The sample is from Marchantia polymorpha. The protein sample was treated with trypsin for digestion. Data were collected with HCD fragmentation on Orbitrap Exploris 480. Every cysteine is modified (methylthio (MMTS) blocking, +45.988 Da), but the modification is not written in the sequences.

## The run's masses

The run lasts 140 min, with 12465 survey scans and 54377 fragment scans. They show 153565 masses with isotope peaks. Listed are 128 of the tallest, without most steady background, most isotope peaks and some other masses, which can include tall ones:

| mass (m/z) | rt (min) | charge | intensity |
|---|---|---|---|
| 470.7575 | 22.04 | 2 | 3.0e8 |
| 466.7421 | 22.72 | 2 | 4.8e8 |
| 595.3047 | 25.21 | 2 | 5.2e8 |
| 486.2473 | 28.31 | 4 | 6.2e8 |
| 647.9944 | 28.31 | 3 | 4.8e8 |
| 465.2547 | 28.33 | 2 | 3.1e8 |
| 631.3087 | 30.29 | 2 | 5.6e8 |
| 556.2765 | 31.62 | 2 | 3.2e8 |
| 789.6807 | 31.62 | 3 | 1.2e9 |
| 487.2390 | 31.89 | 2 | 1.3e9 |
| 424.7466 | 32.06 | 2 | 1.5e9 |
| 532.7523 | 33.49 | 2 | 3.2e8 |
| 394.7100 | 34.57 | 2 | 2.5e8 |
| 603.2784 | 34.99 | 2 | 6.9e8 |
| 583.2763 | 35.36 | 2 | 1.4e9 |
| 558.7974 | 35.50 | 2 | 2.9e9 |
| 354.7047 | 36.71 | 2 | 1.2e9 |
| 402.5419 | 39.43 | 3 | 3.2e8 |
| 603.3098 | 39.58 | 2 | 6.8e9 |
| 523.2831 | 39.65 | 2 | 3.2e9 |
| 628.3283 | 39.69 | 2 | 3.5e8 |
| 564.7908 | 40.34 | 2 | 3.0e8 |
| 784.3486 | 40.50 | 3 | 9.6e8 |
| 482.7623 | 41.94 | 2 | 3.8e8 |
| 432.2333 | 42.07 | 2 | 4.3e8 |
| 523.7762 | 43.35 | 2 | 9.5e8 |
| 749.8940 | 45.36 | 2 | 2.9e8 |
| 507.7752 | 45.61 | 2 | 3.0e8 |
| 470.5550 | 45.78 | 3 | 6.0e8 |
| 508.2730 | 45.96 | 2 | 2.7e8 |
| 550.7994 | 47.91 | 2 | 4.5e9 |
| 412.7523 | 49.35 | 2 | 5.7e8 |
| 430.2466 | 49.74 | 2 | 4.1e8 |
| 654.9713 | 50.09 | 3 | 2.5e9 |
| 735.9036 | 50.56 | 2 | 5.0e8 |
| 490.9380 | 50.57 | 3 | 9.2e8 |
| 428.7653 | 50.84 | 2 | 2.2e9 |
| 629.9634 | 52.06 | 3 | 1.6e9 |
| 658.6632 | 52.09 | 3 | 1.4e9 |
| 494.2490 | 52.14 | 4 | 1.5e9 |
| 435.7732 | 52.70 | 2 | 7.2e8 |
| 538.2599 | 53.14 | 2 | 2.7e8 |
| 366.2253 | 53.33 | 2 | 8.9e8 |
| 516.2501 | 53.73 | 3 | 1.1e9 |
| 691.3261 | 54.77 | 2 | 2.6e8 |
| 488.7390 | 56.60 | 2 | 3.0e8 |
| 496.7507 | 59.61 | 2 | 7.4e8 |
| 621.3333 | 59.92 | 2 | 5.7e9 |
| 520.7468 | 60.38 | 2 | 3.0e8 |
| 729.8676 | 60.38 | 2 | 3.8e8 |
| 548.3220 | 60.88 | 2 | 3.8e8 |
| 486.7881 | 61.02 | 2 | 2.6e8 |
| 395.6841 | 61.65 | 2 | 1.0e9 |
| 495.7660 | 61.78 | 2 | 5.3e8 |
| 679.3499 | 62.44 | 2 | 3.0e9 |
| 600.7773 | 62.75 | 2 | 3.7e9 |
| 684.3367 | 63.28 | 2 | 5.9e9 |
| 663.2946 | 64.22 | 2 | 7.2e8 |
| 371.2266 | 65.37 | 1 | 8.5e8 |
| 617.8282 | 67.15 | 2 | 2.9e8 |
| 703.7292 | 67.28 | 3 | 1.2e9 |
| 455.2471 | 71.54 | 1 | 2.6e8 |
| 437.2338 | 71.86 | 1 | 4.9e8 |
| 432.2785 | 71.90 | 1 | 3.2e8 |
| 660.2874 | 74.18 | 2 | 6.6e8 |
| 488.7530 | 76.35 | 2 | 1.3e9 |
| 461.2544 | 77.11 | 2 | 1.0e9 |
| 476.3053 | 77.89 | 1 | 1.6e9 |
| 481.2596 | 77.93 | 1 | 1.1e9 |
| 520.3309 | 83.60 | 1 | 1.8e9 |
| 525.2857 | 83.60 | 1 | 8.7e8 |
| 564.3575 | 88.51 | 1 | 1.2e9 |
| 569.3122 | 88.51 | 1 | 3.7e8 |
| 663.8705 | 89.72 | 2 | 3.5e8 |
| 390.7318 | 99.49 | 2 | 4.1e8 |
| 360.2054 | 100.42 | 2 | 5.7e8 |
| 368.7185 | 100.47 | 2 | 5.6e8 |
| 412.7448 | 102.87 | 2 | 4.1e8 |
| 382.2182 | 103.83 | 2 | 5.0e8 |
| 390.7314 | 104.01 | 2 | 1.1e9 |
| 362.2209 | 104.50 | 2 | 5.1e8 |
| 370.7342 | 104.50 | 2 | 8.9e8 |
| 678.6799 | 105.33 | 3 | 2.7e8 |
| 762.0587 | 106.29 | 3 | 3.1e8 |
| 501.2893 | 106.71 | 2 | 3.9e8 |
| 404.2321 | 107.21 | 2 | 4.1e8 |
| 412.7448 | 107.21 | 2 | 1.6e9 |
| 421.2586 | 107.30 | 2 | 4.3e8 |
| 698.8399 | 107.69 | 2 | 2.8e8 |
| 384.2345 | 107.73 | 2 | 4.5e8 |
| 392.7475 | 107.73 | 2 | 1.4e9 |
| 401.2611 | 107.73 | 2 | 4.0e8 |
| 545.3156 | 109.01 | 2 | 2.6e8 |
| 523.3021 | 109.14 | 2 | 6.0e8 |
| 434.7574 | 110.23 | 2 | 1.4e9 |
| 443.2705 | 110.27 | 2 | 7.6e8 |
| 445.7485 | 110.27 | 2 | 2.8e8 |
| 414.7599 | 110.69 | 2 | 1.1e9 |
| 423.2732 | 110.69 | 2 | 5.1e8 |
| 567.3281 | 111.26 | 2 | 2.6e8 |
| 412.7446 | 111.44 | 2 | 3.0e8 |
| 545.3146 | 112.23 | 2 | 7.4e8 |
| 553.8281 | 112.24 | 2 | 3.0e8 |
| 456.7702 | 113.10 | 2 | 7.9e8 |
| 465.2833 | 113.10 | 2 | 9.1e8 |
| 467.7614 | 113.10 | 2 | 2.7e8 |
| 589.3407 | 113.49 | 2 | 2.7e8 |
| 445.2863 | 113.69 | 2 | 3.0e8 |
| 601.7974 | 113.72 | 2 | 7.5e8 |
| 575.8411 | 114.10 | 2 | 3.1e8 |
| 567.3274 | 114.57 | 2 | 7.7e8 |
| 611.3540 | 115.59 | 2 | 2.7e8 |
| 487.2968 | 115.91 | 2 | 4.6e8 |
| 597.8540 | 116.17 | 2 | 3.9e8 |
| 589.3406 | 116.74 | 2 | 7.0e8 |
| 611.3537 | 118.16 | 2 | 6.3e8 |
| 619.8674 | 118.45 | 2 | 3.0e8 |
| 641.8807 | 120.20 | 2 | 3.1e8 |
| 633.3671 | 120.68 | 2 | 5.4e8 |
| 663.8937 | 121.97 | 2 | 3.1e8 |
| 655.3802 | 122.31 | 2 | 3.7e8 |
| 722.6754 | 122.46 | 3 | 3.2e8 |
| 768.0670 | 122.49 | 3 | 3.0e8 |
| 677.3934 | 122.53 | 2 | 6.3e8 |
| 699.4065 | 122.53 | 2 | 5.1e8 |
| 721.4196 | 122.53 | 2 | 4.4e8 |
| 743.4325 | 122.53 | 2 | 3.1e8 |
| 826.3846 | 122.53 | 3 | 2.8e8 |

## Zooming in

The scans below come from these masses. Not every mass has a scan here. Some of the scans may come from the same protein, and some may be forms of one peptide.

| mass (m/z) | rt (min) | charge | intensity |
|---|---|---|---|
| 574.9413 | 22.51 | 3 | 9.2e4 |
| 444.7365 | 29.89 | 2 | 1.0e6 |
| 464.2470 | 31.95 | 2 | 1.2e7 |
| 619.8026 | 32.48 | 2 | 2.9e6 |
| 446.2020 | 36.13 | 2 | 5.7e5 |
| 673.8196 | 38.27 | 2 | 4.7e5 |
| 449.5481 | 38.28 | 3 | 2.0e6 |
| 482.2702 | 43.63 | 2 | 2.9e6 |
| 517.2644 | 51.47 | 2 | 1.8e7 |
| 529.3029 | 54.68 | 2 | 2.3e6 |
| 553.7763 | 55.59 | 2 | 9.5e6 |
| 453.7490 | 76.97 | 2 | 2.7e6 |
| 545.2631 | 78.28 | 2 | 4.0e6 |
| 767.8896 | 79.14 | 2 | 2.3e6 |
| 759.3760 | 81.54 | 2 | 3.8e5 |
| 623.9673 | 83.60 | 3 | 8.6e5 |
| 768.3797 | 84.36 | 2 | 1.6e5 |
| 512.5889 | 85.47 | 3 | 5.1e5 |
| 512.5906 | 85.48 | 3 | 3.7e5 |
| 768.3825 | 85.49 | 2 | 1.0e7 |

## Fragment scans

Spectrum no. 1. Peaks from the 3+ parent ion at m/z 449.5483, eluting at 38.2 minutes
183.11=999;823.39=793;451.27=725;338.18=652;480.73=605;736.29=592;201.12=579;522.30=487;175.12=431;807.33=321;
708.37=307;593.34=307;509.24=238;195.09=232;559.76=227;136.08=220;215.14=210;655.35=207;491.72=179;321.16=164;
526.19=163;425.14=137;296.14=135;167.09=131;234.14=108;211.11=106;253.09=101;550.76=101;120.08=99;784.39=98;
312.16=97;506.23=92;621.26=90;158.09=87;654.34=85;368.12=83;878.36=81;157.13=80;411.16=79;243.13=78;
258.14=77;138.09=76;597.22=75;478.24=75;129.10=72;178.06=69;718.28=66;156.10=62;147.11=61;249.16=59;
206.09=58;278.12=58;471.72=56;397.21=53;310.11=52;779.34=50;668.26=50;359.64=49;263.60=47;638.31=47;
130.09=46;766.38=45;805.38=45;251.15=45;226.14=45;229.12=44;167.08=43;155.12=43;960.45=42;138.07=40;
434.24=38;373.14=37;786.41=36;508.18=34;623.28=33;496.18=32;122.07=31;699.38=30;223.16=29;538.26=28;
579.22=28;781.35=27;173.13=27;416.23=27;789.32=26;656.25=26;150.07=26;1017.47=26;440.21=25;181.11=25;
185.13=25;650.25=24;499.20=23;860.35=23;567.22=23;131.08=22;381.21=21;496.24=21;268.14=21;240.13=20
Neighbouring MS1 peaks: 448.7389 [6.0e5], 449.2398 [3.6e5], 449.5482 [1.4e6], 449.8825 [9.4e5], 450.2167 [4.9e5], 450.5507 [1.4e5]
Call: EVTGHDDAALYR
ID confidence: 99%
Protein: Sucrose-phosphate synthase (Mp_3g02650, A0AAF6AWS0)
Interpreted peaks: 136.08 Imm-Y; 157.13 internal AL-28; 158.09 y(1)-17; 167.09 internal GH-28; 175.12 y(1); 185.13 internal AL; 195.09 internal GH; 201.12 a(2); 211.11 b(2)-18; 226.14 y(3)^2; 229.12 b(2); 240.13 internal VTG-18; 253.09 internal HD; 258.14 internal VTG; 278.12 internal TGH-18; 296.14 internal TGH; 310.11 internal GHD; 312.16 b(3)-18; 321.16 y(2)-17; 338.18 y(2); 368.12 internal HDD; 373.14 internal DDAA; 411.16 internal TGHD; 425.14 internal GHDD; 434.24 y(3)-17; 451.27 y(3); 471.72 y(8)-18^2; 480.73 y(8)^2; 506.23 b(5)-18; 509.24 y(9)^2; 522.30 y(4); 550.76 y(10)-18^2; 559.76 y(10)^2; 593.34 y(5); 621.26 b(6)-18; 708.37 y(6); 736.29 b(7)-18; 805.38 y(7)-18; 807.33 b(8)-18; 823.39 y(7); 878.36 b(9)-18; 960.45 y(8); 1017.47 y(9)

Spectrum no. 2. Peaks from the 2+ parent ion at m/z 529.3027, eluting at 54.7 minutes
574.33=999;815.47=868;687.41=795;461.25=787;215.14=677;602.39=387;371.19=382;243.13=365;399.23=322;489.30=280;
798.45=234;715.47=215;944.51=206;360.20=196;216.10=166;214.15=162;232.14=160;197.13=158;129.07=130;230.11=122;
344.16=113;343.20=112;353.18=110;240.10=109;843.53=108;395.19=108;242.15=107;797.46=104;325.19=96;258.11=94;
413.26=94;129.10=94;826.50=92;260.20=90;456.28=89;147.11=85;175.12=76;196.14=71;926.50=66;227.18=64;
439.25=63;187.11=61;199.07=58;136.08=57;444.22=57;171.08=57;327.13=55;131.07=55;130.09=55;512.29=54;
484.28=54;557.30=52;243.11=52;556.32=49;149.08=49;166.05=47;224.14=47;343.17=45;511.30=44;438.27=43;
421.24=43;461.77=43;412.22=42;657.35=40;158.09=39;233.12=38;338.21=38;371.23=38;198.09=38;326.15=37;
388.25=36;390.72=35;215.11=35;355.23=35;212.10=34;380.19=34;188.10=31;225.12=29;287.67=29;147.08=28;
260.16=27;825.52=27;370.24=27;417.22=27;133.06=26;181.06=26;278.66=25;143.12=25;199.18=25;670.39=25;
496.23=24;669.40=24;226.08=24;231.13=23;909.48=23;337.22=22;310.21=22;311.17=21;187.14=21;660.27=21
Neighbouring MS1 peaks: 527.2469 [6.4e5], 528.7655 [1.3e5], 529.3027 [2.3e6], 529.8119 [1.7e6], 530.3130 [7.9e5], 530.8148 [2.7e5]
Call: LEQLLTQGR
ID confidence: 99%
Protein: Sucrose-phosphate synthase (Mp_3g02650, A0AAF6AWS0)
Interpreted peaks: 158.09 y(1)-17; 175.12 y(1); 199.18 internal LL-28; 212.10 internal TQ-18; 214.15 internal QL-28; 215.11 y(2)-17; 215.14 a(2); 225.12 b(2)-18; 227.18 internal LL; 230.11 internal TQ; 231.13 y(4)^2; 232.14 y(2); 240.10 internal EQ-18; 242.15 internal QL; 243.13 b(2); 258.11 internal EQ; 278.66 y(5)-18^2; 287.67 y(5)^2; 343.17 y(3)-17; 343.20 a(3); 353.18 b(3)-18; 355.23 internal QLL; 360.20 y(3); 371.19 b(3); 399.23 y(7)-18^2; 444.22 y(4)-17; 456.28 a(4); 461.25 y(4); 484.28 b(4); 556.32 y(5)-18; 557.30 y(5)-17; 574.33 y(5); 669.40 y(6)-18; 670.39 y(6)-17; 687.41 y(6); 797.46 y(7)-18; 798.45 y(7)-17; 815.47 y(7); 926.50 y(8)-18; 944.51 y(8)

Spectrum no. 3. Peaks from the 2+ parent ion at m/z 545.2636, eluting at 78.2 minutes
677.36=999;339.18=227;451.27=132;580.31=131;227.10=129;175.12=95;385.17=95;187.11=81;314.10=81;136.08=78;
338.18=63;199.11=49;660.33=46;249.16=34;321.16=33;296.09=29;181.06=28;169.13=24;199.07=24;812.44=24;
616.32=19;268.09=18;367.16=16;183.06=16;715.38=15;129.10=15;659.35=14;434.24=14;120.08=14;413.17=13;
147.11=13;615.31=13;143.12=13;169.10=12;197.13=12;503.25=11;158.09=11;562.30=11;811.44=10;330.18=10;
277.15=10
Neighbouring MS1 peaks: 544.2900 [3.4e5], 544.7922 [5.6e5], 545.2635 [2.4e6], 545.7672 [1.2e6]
Call: (pyro)-QSDVPEIYR
ID confidence: 99%
Protein: Sucrose-phosphate synthase (Mp_3g02650, A0AAF6AWS0)
Interpreted peaks: 136.08 Imm-Y; 158.09 y(1)-17; 169.13 internal VP-28; 175.12 y(1); 181.06 b(2)-18; 197.13 internal VP; 199.07 b(2); 199.11 internal PE-28; 227.10 internal PE; 249.16 internal IY-28; 277.15 internal IY; 296.09 b(3)-18; 314.10 b(3); 321.16 y(2)-17; 330.18 y(5)-18^2; 338.18 y(2); 339.18 y(5)^2; 385.17 a(4); 413.17 b(4); 434.24 y(3)-17; 451.27 y(3); 503.25 internal PEIY; 562.30 y(4)-18; 580.31 y(4); 659.35 y(5)-18; 660.33 y(5)-17; 677.36 y(5)

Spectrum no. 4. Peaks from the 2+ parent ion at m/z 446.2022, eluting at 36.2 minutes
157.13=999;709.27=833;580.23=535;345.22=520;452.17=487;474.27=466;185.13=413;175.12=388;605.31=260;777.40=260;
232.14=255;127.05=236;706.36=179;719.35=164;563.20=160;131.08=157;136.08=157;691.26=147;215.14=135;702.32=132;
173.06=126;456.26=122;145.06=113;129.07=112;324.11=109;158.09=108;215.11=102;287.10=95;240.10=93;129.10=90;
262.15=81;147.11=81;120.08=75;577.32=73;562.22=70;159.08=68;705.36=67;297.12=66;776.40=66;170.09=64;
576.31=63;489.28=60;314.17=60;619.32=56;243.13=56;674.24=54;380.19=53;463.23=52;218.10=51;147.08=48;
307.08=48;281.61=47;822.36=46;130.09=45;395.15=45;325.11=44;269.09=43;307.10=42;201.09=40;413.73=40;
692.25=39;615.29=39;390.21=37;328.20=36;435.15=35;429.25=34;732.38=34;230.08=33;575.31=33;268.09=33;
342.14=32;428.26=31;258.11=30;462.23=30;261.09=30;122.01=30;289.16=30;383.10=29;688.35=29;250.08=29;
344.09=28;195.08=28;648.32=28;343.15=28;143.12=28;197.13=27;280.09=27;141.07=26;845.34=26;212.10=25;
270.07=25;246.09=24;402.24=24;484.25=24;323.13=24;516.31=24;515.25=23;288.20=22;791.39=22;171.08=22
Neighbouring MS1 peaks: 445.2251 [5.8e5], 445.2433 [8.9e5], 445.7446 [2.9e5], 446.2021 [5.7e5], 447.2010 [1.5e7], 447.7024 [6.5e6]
Call: GDNMELGR
ID confidence: 99%
Protein: Sucrose-phosphate synthase (Mp_3g02650, A0AAF6AWS0)
Interpreted peaks: 145.06 a(2); 158.09 y(1)-17; 173.06 b(2); 175.12 y(1); 215.11 y(2)-17; 232.14 y(2); 269.09 b(3)-18; 270.07 b(3)-17; 287.10 b(3); 328.20 y(3)-17; 345.22 y(3); 456.26 y(4)-18; 474.27 y(4); 605.31 y(5); 702.32 y(6)-17; 719.35 y(6)
Another precursor seems to contribute: ALEQGACR [z=2] - 185.13 b(2); 314.17 b(3); 324.11 y(2); 395.15 y(3); 452.17 y(4); 580.23 y(5); 709.27 y(6); 822.36 y(7)

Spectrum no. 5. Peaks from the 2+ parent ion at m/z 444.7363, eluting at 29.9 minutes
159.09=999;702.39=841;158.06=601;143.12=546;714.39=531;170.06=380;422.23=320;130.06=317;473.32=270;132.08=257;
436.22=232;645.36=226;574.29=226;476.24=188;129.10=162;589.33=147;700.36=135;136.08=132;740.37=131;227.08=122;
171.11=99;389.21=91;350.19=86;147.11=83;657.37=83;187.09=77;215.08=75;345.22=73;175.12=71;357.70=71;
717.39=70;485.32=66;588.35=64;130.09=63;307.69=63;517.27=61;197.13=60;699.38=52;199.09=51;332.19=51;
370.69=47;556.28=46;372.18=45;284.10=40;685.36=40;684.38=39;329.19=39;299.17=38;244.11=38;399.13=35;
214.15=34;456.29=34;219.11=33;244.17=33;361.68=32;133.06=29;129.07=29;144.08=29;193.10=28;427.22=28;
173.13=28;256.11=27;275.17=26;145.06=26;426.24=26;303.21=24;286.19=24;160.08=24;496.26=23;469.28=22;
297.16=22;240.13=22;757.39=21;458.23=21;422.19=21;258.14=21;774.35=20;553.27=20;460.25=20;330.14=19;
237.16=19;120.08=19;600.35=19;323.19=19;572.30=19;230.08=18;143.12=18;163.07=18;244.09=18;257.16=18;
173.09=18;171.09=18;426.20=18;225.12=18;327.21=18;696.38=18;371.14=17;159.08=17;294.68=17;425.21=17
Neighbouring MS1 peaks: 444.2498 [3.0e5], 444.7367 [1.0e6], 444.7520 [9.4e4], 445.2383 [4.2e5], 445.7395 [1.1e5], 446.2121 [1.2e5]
Call: WGGDGLRK
ID confidence: 99%
Protein: Sucrose-phosphate synthase (Mp_3g02650, A0AAF6AWS0)
Interpreted peaks: 129.10 y(1)-18; 130.09 y(1)-17; 147.11 y(1); 159.09 Imm-W; 230.08 internal GGD; 237.16 y(4)^2; 244.11 b(2); 286.19 y(2)-17; 294.68 y(5)^2; 303.21 y(2); 323.19 y(6)^2; 327.21 internal GLR; 436.22 prec-17^2; 456.29 y(4)-17; 473.32 y(4); 588.35 y(5); 645.36 y(6); 684.38 y(7)-18; 685.36 y(7)-17; 702.39 y(7)

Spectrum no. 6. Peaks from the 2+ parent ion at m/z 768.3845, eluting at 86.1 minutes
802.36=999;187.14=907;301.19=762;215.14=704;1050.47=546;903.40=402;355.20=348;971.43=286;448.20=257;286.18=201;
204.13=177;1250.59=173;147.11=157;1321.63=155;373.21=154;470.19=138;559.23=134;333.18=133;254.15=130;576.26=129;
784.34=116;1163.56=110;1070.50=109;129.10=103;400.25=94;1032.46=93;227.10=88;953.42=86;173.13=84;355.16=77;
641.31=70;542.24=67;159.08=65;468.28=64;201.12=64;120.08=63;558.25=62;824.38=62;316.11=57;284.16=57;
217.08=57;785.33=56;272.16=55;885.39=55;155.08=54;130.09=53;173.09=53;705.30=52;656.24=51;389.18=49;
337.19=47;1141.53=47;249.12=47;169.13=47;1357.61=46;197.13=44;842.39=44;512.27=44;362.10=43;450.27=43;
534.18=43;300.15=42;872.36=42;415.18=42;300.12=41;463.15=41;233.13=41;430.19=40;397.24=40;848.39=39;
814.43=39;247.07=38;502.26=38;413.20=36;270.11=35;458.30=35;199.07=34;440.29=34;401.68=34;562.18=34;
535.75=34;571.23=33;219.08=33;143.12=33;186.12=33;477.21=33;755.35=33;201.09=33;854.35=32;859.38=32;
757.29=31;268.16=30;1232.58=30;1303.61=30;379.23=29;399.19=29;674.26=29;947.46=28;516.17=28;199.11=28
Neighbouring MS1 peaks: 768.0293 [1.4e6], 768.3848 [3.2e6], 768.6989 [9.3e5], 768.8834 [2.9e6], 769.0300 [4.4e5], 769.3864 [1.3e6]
Call: TLASIFTPEQN(deam)GEK
ID confidence: 98%
Protein: Sucrose-phosphate synthase (Mp_3g02650, A0AAF6AWS0)
Interpreted peaks: 120.08 Imm-F; 129.10 y(1)-18; 130.09 y(1)-17; 147.11 y(1); 159.08 internal AS; 173.13 internal SI-28; 187.14 a(2); 197.13 b(2)-18; 199.11 internal TP; 201.12 internal SI; 215.14 b(2); 227.10 internal PE; 249.12 internal FT; 254.15 internal LAS-18; 268.16 b(3)-18; 272.16 internal LAS; 286.18 b(3); 333.18 y(3); 355.16 internal PEQ; 355.20 b(4)-18; 373.21 b(4); 401.68 y(7)^2; 430.19 y(4)-18; 448.20 y(4); 468.28 b(5)-18; 470.19 internal PEQN(deam); 558.25 y(5)-18; 559.23 y(5)-17; 576.26 y(5); 705.30 y(6); 784.34 y(7)-18; 785.33 y(7)-17; 802.36 y(7); 885.39 y(8)-18; 903.40 y(8); 1032.46 y(9)-18; 1050.47 y(9); 1163.56 y(10); 1232.58 y(11)-18; 1250.59 y(11); 1303.61 y(12)-18; 1321.63 y(12)

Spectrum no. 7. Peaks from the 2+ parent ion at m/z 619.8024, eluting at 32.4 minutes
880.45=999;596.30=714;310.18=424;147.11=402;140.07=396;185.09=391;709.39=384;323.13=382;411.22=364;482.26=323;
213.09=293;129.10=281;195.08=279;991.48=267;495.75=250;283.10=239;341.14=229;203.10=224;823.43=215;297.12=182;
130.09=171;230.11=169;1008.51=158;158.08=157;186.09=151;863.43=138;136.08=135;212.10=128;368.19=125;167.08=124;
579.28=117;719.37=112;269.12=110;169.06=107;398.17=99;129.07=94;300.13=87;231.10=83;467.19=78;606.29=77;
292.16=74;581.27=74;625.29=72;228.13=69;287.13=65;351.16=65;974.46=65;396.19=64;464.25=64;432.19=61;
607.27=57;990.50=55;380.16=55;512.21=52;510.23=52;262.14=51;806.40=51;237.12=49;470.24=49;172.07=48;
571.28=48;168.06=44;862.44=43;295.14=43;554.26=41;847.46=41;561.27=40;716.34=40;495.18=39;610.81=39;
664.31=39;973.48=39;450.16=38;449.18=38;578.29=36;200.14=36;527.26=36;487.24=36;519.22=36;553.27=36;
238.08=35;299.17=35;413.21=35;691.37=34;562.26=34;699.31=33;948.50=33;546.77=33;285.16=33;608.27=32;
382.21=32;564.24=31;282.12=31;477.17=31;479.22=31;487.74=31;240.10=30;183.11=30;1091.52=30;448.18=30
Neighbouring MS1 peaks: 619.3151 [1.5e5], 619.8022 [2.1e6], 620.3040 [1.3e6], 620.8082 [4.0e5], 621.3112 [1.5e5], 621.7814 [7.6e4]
Call: ETQGNINATYK
ID confidence: 99%
Protein: Sucrose-phosphate synthase (Mp_3g02650, A0AAF6AWS0)
Interpreted peaks: 129.10 y(1)-18; 130.09 y(1)-17; 136.08 Imm-Y; 147.11 y(1); 172.07 internal GN; 186.09 internal QG; 200.14 internal NI-28; 203.10 a(2); 212.10 internal TQ-18; 213.09 b(2)-18; 228.13 internal NI; 230.11 internal TQ; 231.10 b(2); 269.12 internal TQG-18; 285.16 internal GNI; 287.13 internal TQG; 292.16 y(2)-18; 299.17 internal INA; 300.13 internal QGN; 310.18 y(2); 341.14 b(3)-18; 398.17 b(4)-18; 411.22 y(3); 413.21 internal QGNI; 464.25 y(4)-18; 482.26 y(4); 495.75 y(9)-18^2; 512.21 b(5)-18; 546.77 y(10)-17^2; 578.29 y(5)-18; 579.28 y(5)-17; 596.30 y(5); 625.29 b(6)-18; 691.37 y(6)-18; 709.39 y(6); 806.40 y(7)-17; 823.43 y(7); 862.44 y(8)-18; 863.43 y(8)-17; 880.45 y(8); 990.50 y(9)-18; 991.48 y(9)-17; 1008.51 y(9)

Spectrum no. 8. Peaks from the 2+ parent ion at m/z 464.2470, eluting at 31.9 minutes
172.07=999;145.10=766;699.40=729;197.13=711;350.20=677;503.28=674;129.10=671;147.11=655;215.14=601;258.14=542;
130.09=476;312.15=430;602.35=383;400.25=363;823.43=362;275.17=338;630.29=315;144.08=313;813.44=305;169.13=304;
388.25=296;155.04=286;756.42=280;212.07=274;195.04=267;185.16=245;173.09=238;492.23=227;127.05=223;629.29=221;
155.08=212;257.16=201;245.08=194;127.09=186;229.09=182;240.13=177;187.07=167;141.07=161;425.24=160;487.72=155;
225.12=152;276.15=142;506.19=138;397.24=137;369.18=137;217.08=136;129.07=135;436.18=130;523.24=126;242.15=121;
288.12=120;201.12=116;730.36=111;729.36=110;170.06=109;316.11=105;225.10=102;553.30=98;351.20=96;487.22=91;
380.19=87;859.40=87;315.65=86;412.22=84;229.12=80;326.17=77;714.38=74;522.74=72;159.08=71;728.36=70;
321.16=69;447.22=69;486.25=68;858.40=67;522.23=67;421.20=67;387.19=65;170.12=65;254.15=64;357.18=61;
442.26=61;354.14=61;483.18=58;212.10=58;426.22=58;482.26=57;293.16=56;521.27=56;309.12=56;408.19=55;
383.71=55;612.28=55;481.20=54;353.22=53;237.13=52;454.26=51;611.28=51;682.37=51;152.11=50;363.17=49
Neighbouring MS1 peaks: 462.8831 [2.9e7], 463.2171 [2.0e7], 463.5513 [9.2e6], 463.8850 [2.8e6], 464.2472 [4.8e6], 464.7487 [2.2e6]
Call: NGGPVDIQK
ID confidence: 99%
Protein: Sucrose-phosphate synthase (Mp_3g02650, A0AAF6AWS0)
Interpreted peaks: 129.10 y(1)-18; 130.09 y(1)-17; 144.08 a(2); 147.11 y(1); 155.04 b(2)-17; 172.07 b(2); 212.07 b(3)-17; 212.10 internal GGP; 229.09 b(3); 254.15 internal GPV; 257.16 y(2)-18; 258.14 y(2)-17; 275.17 y(2); 309.12 b(4)-17; 312.15 internal PVD; 350.20 y(6)^2; 357.18 internal DIQ; 369.18 internal GPVD; 388.25 y(3); 408.19 b(5)-17; 425.24 internal PVDI; 486.25 y(4)-17; 503.28 y(4); 522.23 b(6)-18; 553.30 internal PVDIQ; 602.35 y(5); 682.37 y(6)-17; 699.40 y(6); 756.42 y(7); 813.44 y(8)

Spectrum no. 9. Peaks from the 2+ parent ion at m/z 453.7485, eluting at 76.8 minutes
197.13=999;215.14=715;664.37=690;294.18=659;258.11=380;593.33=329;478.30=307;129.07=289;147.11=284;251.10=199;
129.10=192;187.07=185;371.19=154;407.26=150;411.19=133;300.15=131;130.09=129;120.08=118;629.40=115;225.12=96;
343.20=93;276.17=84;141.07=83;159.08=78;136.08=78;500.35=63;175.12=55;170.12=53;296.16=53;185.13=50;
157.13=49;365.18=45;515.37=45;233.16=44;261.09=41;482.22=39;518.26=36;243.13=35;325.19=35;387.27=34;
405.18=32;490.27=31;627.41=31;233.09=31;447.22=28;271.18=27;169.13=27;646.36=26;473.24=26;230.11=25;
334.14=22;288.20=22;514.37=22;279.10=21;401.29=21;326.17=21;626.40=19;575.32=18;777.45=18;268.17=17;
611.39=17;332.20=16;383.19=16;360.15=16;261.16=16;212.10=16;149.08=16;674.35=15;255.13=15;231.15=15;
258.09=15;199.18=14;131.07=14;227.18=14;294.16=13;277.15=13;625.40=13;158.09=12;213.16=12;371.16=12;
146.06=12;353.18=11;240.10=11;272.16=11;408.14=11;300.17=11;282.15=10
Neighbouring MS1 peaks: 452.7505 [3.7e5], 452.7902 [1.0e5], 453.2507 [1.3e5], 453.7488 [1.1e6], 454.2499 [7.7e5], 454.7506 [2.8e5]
Call: EIADALFK
ID confidence: 99%
Protein: Sucrose-phosphate synthase (Mp_3g02650, A0AAF6AWS0)
Interpreted peaks: 120.08 Imm-F; 129.10 y(1)-18; 130.09 y(1)-17; 147.11 y(1); 157.13 internal IA-28; 159.08 internal AD-28; 185.13 internal IA; 187.07 internal AD; 215.14 a(2); 225.12 b(2)-18; 233.16 internal LF-28; 243.13 b(2); 258.11 internal ADA; 261.16 internal LF; 276.17 y(2)-18; 277.15 y(2)-17; 294.18 y(2); 296.16 b(3)-18; 300.15 internal IAD; 332.20 internal ALF; 371.19 internal IADA; 407.26 y(3); 411.19 b(4)-18; 447.22 internal DALF; 478.30 y(4); 482.22 b(5)-18; 575.32 y(5)-18; 593.33 y(5); 646.36 y(6)-18; 664.37 y(6); 777.45 y(7)
Another precursor seems to contribute: DYELVIR [z=2] - 175.12 y(1); 279.10 b(2); 288.20 y(2); 387.27 y(3); 408.14 b(3); 500.35 y(4); 629.40 y(5)

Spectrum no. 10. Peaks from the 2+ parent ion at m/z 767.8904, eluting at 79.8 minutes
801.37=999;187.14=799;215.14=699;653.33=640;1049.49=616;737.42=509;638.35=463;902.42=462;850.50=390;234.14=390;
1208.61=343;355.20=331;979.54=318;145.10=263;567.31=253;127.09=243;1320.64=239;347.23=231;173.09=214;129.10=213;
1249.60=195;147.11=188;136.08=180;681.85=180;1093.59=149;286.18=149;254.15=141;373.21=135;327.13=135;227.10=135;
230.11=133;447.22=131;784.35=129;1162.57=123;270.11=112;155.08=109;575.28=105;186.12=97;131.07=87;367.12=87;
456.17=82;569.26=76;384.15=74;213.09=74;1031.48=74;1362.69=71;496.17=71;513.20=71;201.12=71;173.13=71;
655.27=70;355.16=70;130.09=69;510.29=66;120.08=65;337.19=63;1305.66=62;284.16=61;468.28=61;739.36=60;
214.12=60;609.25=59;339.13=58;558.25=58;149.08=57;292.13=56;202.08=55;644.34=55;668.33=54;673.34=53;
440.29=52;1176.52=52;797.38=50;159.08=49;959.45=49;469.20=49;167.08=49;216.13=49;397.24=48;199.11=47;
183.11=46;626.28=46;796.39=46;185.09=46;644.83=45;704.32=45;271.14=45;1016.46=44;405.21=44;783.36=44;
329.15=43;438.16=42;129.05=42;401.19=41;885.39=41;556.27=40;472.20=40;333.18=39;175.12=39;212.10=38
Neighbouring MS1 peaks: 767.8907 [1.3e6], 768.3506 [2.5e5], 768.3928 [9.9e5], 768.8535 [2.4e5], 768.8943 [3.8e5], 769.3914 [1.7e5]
Relative to scan 6, the neutral mass is about 0.99 Da lighter. The peaks in common include that scan's b(2), b(3), b(4), y(1) and y(3). Moved by the same mass, divided by the ion's charge: that scan's y(4) to 447.22, y(5) to 575.28, y(6) to 704.32, y(7) to 801.37, y(7)^2 to 401.19.
Call: TLASIFTPEQNGEK
ID confidence: 99%
Protein: Sucrose-phosphate synthase (Mp_3g02650, A0AAF6AWS0)
Interpreted peaks: 120.08 Imm-F; 129.10 y(1)-18; 130.09 y(1)-17; 147.11 y(1); 187.14 a(2); 215.14 b(2); 286.18 b(3); 333.18 y(3); 355.16 internal PEQ; 355.20 b(4)-18; 373.21 b(4); 401.19 y(7)^2; 447.22 y(4); 468.28 b(5)-18; 469.20 internal PEQN; 558.25 y(5)-17; 575.28 y(5); 655.27 internal PEQNGE; 704.32 y(6); 783.36 y(7)-18; 784.35 y(7)-17; 801.37 y(7); 885.39 y(8)-17; 902.42 y(8); 1031.48 y(9)-18; 1049.49 y(9); 1162.57 y(10); 1249.60 y(11); 1320.64 y(12)

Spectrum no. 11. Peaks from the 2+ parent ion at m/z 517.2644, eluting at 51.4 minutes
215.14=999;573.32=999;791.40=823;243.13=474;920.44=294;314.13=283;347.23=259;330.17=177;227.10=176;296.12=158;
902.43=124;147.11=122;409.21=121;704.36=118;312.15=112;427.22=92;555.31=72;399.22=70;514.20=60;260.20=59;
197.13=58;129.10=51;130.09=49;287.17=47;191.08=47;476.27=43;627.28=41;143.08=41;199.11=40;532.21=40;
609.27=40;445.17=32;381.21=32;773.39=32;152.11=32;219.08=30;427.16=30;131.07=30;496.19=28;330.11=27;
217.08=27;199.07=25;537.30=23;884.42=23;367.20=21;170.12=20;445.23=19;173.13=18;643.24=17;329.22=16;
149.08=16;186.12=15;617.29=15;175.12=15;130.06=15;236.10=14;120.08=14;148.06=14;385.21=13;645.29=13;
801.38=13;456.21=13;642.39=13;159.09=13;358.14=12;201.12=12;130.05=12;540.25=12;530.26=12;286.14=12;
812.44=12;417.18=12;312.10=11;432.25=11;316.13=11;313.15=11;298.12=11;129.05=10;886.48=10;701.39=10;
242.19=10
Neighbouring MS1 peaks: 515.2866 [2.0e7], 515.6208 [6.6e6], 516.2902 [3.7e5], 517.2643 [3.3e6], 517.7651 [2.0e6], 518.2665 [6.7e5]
Call: LESMPESIK
ID confidence: 99%
Protein: Sucrose-phosphate synthase (Mp_3g02650, A0AAF6AWS0)
Interpreted peaks: 129.10 y(1)-18; 130.09 y(1)-17; 147.11 y(1); 173.13 internal SI-28; 191.08 internal SM-28; 199.07 internal ES-18; 199.11 internal PE-28; 201.12 internal SI; 215.14 a(2); 217.08 internal ES; 219.08 internal SM; 227.10 internal PE; 242.19 y(2)-18; 243.13 b(2); 260.20 y(2); 287.17 y(5)^2; 296.12 internal PES-18; 298.12 internal SMP-18; 312.15 b(3)-18; 314.13 internal PES; 316.13 internal SMP; 329.22 y(3)-18; 330.17 b(3); 347.23 y(3); 358.14 internal MPE; 427.22 internal PESI; 445.17 internal ESMP; 476.27 y(4); 540.25 b(5)-18; 555.31 y(5)-18; 573.32 y(5); 704.36 y(6); 773.39 y(7)-18; 791.40 y(7); 902.43 y(8)-18; 920.44 y(8)

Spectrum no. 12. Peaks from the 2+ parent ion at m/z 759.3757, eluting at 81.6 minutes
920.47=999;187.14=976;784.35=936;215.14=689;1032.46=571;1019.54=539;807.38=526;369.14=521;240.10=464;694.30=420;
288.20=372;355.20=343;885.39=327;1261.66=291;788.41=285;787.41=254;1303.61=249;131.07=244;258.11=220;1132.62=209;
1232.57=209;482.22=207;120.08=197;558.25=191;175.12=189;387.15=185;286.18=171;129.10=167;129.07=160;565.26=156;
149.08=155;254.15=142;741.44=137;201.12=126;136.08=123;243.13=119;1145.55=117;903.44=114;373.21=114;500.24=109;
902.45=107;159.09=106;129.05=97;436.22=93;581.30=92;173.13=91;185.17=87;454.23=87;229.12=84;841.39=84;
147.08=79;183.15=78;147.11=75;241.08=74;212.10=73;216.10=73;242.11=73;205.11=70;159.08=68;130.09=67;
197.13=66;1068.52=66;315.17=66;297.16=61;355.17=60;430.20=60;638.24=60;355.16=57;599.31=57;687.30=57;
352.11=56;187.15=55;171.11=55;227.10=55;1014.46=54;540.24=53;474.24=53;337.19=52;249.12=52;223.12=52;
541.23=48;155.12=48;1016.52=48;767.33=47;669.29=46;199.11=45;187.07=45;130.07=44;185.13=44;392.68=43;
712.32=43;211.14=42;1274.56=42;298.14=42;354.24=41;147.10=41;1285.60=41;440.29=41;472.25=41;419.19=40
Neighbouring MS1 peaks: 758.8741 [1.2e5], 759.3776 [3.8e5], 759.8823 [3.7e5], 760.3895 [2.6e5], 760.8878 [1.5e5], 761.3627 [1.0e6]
Against scan 10, this peptide measures about 17.03 Da lighter. Shared peaks include scan 10's b(2), b(3), b(4) and y(1). Shifted by that mass, divided by the ion's charge: that scan's y(4) to 430.20, y(5) to 558.25, y(6) to 687.30, y(7) to 784.35, y(7)^2 to 392.68.
Call: TLASIFTPEQN(-nh3)GEK
ID confidence: 60%
Not ruled out: TLASIFTPEQ(-nh3)NGEK 10%
Protein: Sucrose-phosphate synthase (Mp_3g02650, A0AAF6AWS0), if the peptide is right
Interpreted peaks, taking the likeliest candidate: 120.08 Imm-F; 129.10 y(1)-18; 130.09 y(1)-17; 147.11 y(1); 187.14 a(2); 197.13 b(2)-18; 215.14 b(2); 286.18 b(3); 315.17 y(3)-18; 355.16 internal PEQ; 355.20 b(4)-18; 373.21 b(4); 392.68 y(7)^2; 430.20 y(4); 540.24 y(5)-18; 541.23 y(5)-17; 558.25 y(5); 638.24 internal PEQN(-nh3)GE; 669.29 y(6)-18; 687.30 y(6); 784.35 y(7); 885.39 y(8); 1014.46 y(9)-18; 1032.46 y(9); 1145.55 y(10); 1232.57 y(11); 1285.60 y(12)-18; 1303.61 y(12)

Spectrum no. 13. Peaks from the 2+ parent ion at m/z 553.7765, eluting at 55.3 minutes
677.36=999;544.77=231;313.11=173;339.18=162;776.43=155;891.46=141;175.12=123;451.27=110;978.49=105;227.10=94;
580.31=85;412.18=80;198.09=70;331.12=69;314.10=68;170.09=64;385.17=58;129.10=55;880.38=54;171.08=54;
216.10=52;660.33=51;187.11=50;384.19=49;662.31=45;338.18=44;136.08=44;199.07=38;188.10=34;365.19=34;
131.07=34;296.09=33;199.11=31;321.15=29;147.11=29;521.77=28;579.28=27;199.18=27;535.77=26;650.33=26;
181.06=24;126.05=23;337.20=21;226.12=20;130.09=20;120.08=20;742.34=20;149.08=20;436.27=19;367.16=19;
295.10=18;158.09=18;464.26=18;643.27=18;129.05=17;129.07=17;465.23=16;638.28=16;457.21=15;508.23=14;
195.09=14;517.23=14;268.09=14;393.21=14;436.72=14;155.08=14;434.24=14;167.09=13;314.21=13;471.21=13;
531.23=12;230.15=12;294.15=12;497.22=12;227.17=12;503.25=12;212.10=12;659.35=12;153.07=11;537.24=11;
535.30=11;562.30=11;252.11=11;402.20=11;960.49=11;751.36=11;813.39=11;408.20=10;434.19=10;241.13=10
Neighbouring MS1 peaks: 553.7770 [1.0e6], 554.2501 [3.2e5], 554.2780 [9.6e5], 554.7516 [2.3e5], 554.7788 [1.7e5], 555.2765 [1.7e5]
Relative to scan 3, this peptide measures about 17.03 Da heavier. Shared peaks include scan 3's y(1), y(2), y(3), y(4), y(5) and y(5)^2. Moved by the same mass: that scan's b(2) to 216.10, b(3) to 331.12.
Call: QSDVPEIYR
ID confidence: 99%
Protein: Sucrose-phosphate synthase (Mp_3g02650, A0AAF6AWS0)
Interpreted peaks: 136.08 Imm-Y; 158.09 y(1)-17; 175.12 y(1); 188.10 a(2); 198.09 b(2)-18; 199.07 b(2)-17; 199.11 internal PE-28; 216.10 b(2); 227.10 internal PE; 313.11 b(3)-18; 314.10 b(3)-17; 321.15 y(2)-17; 331.12 b(3); 338.18 y(2); 339.18 y(5)^2; 412.18 b(4)-18; 434.24 y(3)-17; 451.27 y(3); 503.25 internal PEIY; 544.77 prec-18^2; 562.30 y(4)-18; 580.31 y(4); 638.28 b(6)-18; 659.35 y(5)-18; 660.33 y(5)-17; 677.36 y(5); 751.36 b(7)-18; 776.43 y(6); 891.46 y(7); 978.49 y(8)

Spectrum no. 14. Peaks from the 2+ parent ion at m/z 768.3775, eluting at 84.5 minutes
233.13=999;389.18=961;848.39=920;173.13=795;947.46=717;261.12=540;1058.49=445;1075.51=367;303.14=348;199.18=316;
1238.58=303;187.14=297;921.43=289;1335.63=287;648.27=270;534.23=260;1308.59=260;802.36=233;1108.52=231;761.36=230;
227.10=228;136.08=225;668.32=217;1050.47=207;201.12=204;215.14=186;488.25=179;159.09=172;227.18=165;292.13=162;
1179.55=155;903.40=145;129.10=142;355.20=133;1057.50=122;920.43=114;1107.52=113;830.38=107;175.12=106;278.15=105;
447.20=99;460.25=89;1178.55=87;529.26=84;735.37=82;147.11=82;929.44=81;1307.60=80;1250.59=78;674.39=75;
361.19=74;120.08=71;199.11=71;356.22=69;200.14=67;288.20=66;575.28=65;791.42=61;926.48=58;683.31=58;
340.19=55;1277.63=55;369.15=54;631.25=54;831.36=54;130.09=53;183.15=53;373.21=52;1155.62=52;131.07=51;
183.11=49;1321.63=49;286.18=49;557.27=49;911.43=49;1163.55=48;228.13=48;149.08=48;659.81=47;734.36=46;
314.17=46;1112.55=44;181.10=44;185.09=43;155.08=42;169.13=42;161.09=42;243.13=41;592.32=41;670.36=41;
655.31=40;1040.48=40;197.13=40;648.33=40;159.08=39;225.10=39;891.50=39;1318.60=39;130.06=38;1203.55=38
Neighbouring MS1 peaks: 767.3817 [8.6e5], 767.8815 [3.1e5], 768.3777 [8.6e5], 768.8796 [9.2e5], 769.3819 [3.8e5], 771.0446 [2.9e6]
The same precursor as scan 6, but 2 min earlier. The peaks in common include scan 6's b(4), y(1), y(7), y(8), y(9), y(10), y(11) and y(12).
Call: TLASIFTPEQN(deam)GEK
ID confidence: 75%
Protein: Sucrose-phosphate synthase (Mp_3g02650, A0AAF6AWS0), if the peptide is right
Interpreted peaks: 120.08 Imm-F; 129.10 y(1)-18; 130.09 y(1)-17; 147.11 y(1); 187.14 a(2); 197.13 b(2)-18; 215.14 b(2); 286.18 b(3); 355.20 b(4)-18; 373.21 b(4); 802.36 y(7); 903.40 y(8); 1050.47 y(9); 1163.55 y(10); 1250.59 y(11); 1321.63 y(12)

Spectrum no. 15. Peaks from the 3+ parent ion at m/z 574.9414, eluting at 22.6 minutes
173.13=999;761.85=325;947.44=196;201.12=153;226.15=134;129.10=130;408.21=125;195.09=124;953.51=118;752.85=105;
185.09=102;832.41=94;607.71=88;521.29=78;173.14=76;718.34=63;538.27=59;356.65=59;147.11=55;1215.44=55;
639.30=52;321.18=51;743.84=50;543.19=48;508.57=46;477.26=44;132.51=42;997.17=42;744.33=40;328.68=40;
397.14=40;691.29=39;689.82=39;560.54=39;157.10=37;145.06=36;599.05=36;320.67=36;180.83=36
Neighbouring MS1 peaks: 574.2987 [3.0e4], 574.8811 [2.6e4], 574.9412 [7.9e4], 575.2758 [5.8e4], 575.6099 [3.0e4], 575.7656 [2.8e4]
Call: SISGTSDKN(deam)SSHLSSSK
ID confidence: 99%
Protein: Sucrose-phosphate synthase (Mp_3g02650, A0AAF6AWS0)
Interpreted peaks: 129.10 y(1)-18; 145.06 internal SG; 147.11 y(1); 173.13 a(2); 201.12 b(2); 320.67 y(6)-18^2; 321.18 y(3); 408.21 y(4); 521.29 y(5); 538.27 y(10)^2; 639.30 y(12)^2; 689.82 y(13)^2; 718.34 y(14)^2; 752.85 y(15)-18^2; 761.85 y(15)^2; 832.41 y(8); 947.44 y(9)

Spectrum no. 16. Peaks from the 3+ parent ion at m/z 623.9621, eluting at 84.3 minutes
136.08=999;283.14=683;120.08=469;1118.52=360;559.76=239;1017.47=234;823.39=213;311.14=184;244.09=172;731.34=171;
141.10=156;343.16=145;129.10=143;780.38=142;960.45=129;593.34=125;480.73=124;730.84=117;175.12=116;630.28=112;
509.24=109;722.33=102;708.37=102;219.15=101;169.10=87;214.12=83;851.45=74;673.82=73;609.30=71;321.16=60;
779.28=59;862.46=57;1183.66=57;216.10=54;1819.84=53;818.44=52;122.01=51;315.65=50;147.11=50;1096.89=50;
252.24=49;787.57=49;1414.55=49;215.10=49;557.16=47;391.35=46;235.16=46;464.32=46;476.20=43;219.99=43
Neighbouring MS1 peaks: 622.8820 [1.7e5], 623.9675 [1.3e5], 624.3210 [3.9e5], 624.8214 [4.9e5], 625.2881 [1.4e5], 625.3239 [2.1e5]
Relative to scan 1, the neutral mass is about 523.24 Da heavier. Shared peaks include that scan's y(5), y(6), y(7), y(8), y(8)^2, y(9), y(9)^2 and y(10)^2.
Call: YFVNEVTGHDDAALYR
ID confidence: 99%
Protein: Sucrose-phosphate synthase (Mp_3g02650, A0AAF6AWS0)
Interpreted peaks: 120.08 Imm-F; 136.08 Imm-Y; 175.12 y(1); 214.12 internal VN; 216.10 internal NE-28; 244.09 internal NE; 283.14 a(2); 311.14 b(2); 321.16 y(2)-17; 343.16 internal VNE; 480.73 y(8)^2; 509.24 y(9)^2; 559.76 y(10)^2; 593.34 y(5); 609.30 y(11)^2; 673.82 y(12)^2; 708.37 y(6); 722.33 y(13)-17^2; 730.84 y(13)^2; 731.34 y(13)^2 13C; 780.38 y(14)^2; 823.39 y(7); 960.45 y(8); 1017.47 y(9); 1118.52 y(10)

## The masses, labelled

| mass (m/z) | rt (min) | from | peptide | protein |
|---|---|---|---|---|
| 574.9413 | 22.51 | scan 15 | SISGTSDKN(deam)SSHLSSSK | Sucrose-phosphate synthase (A0AAF6AWS0) |
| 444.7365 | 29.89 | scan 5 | WGGDGLRK | Sucrose-phosphate synthase (A0AAF6AWS0) |
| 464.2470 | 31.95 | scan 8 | NGGPVDIQK | Sucrose-phosphate synthase (A0AAF6AWS0) |
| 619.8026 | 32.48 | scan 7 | ETQGNINATYK | Sucrose-phosphate synthase (A0AAF6AWS0) |
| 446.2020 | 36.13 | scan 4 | GDNMELGR | Sucrose-phosphate synthase (A0AAF6AWS0) |
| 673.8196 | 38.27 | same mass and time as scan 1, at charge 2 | EVTGHDDAALYR | Sucrose-phosphate synthase (A0AAF6AWS0) |
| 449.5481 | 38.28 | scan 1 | EVTGHDDAALYR | Sucrose-phosphate synthase (A0AAF6AWS0) |
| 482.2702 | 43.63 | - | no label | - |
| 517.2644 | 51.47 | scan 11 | LESMPESIK | Sucrose-phosphate synthase (A0AAF6AWS0) |
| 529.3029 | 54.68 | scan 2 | LEQLLTQGR | Sucrose-phosphate synthase (A0AAF6AWS0) |
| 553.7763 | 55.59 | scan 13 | QSDVPEIYR | Sucrose-phosphate synthase (A0AAF6AWS0) |
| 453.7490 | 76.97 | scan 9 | EIADALFK | Sucrose-phosphate synthase (A0AAF6AWS0) |
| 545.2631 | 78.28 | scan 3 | (pyro)-QSDVPEIYR | Sucrose-phosphate synthase (A0AAF6AWS0) |
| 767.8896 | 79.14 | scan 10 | TLASIFTPEQNGEK | Sucrose-phosphate synthase (A0AAF6AWS0) |
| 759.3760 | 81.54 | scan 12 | TLASIFTPEQN(-nh3)GEK (uncertain) | Sucrose-phosphate synthase (A0AAF6AWS0), if the peptide is right |
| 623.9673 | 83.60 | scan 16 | YFVNEVTGHDDAALYR | Sucrose-phosphate synthase (A0AAF6AWS0) |
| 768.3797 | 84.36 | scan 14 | TLASIFTPEQN(deam)GEK (uncertain) | Sucrose-phosphate synthase (A0AAF6AWS0), if the peptide is right |
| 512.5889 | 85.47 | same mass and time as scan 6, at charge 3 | TLASIFTPEQN(deam)GEK | Sucrose-phosphate synthase (A0AAF6AWS0) |
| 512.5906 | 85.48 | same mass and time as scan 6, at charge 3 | TLASIFTPEQN(deam)GEK | Sucrose-phosphate synthase (A0AAF6AWS0) |
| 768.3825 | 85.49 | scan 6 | TLASIFTPEQN(deam)GEK | Sucrose-phosphate synthase (A0AAF6AWS0) |

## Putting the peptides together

- Scans 1, 2, 3, 4, 5, 6, 7, 8, 9, 10, 11, 13, 15 and 16: 12 peptides of Sucrose-phosphate synthase (Mp_3g02650, A0AAF6AWS0). These scans cover residues 43-58, 200-207, 366-385, 587-595, 632-640, 655-662, 783-791, 793-809 and 922-943 of its 1103 residues. Scans 12 and 14 may belong here too.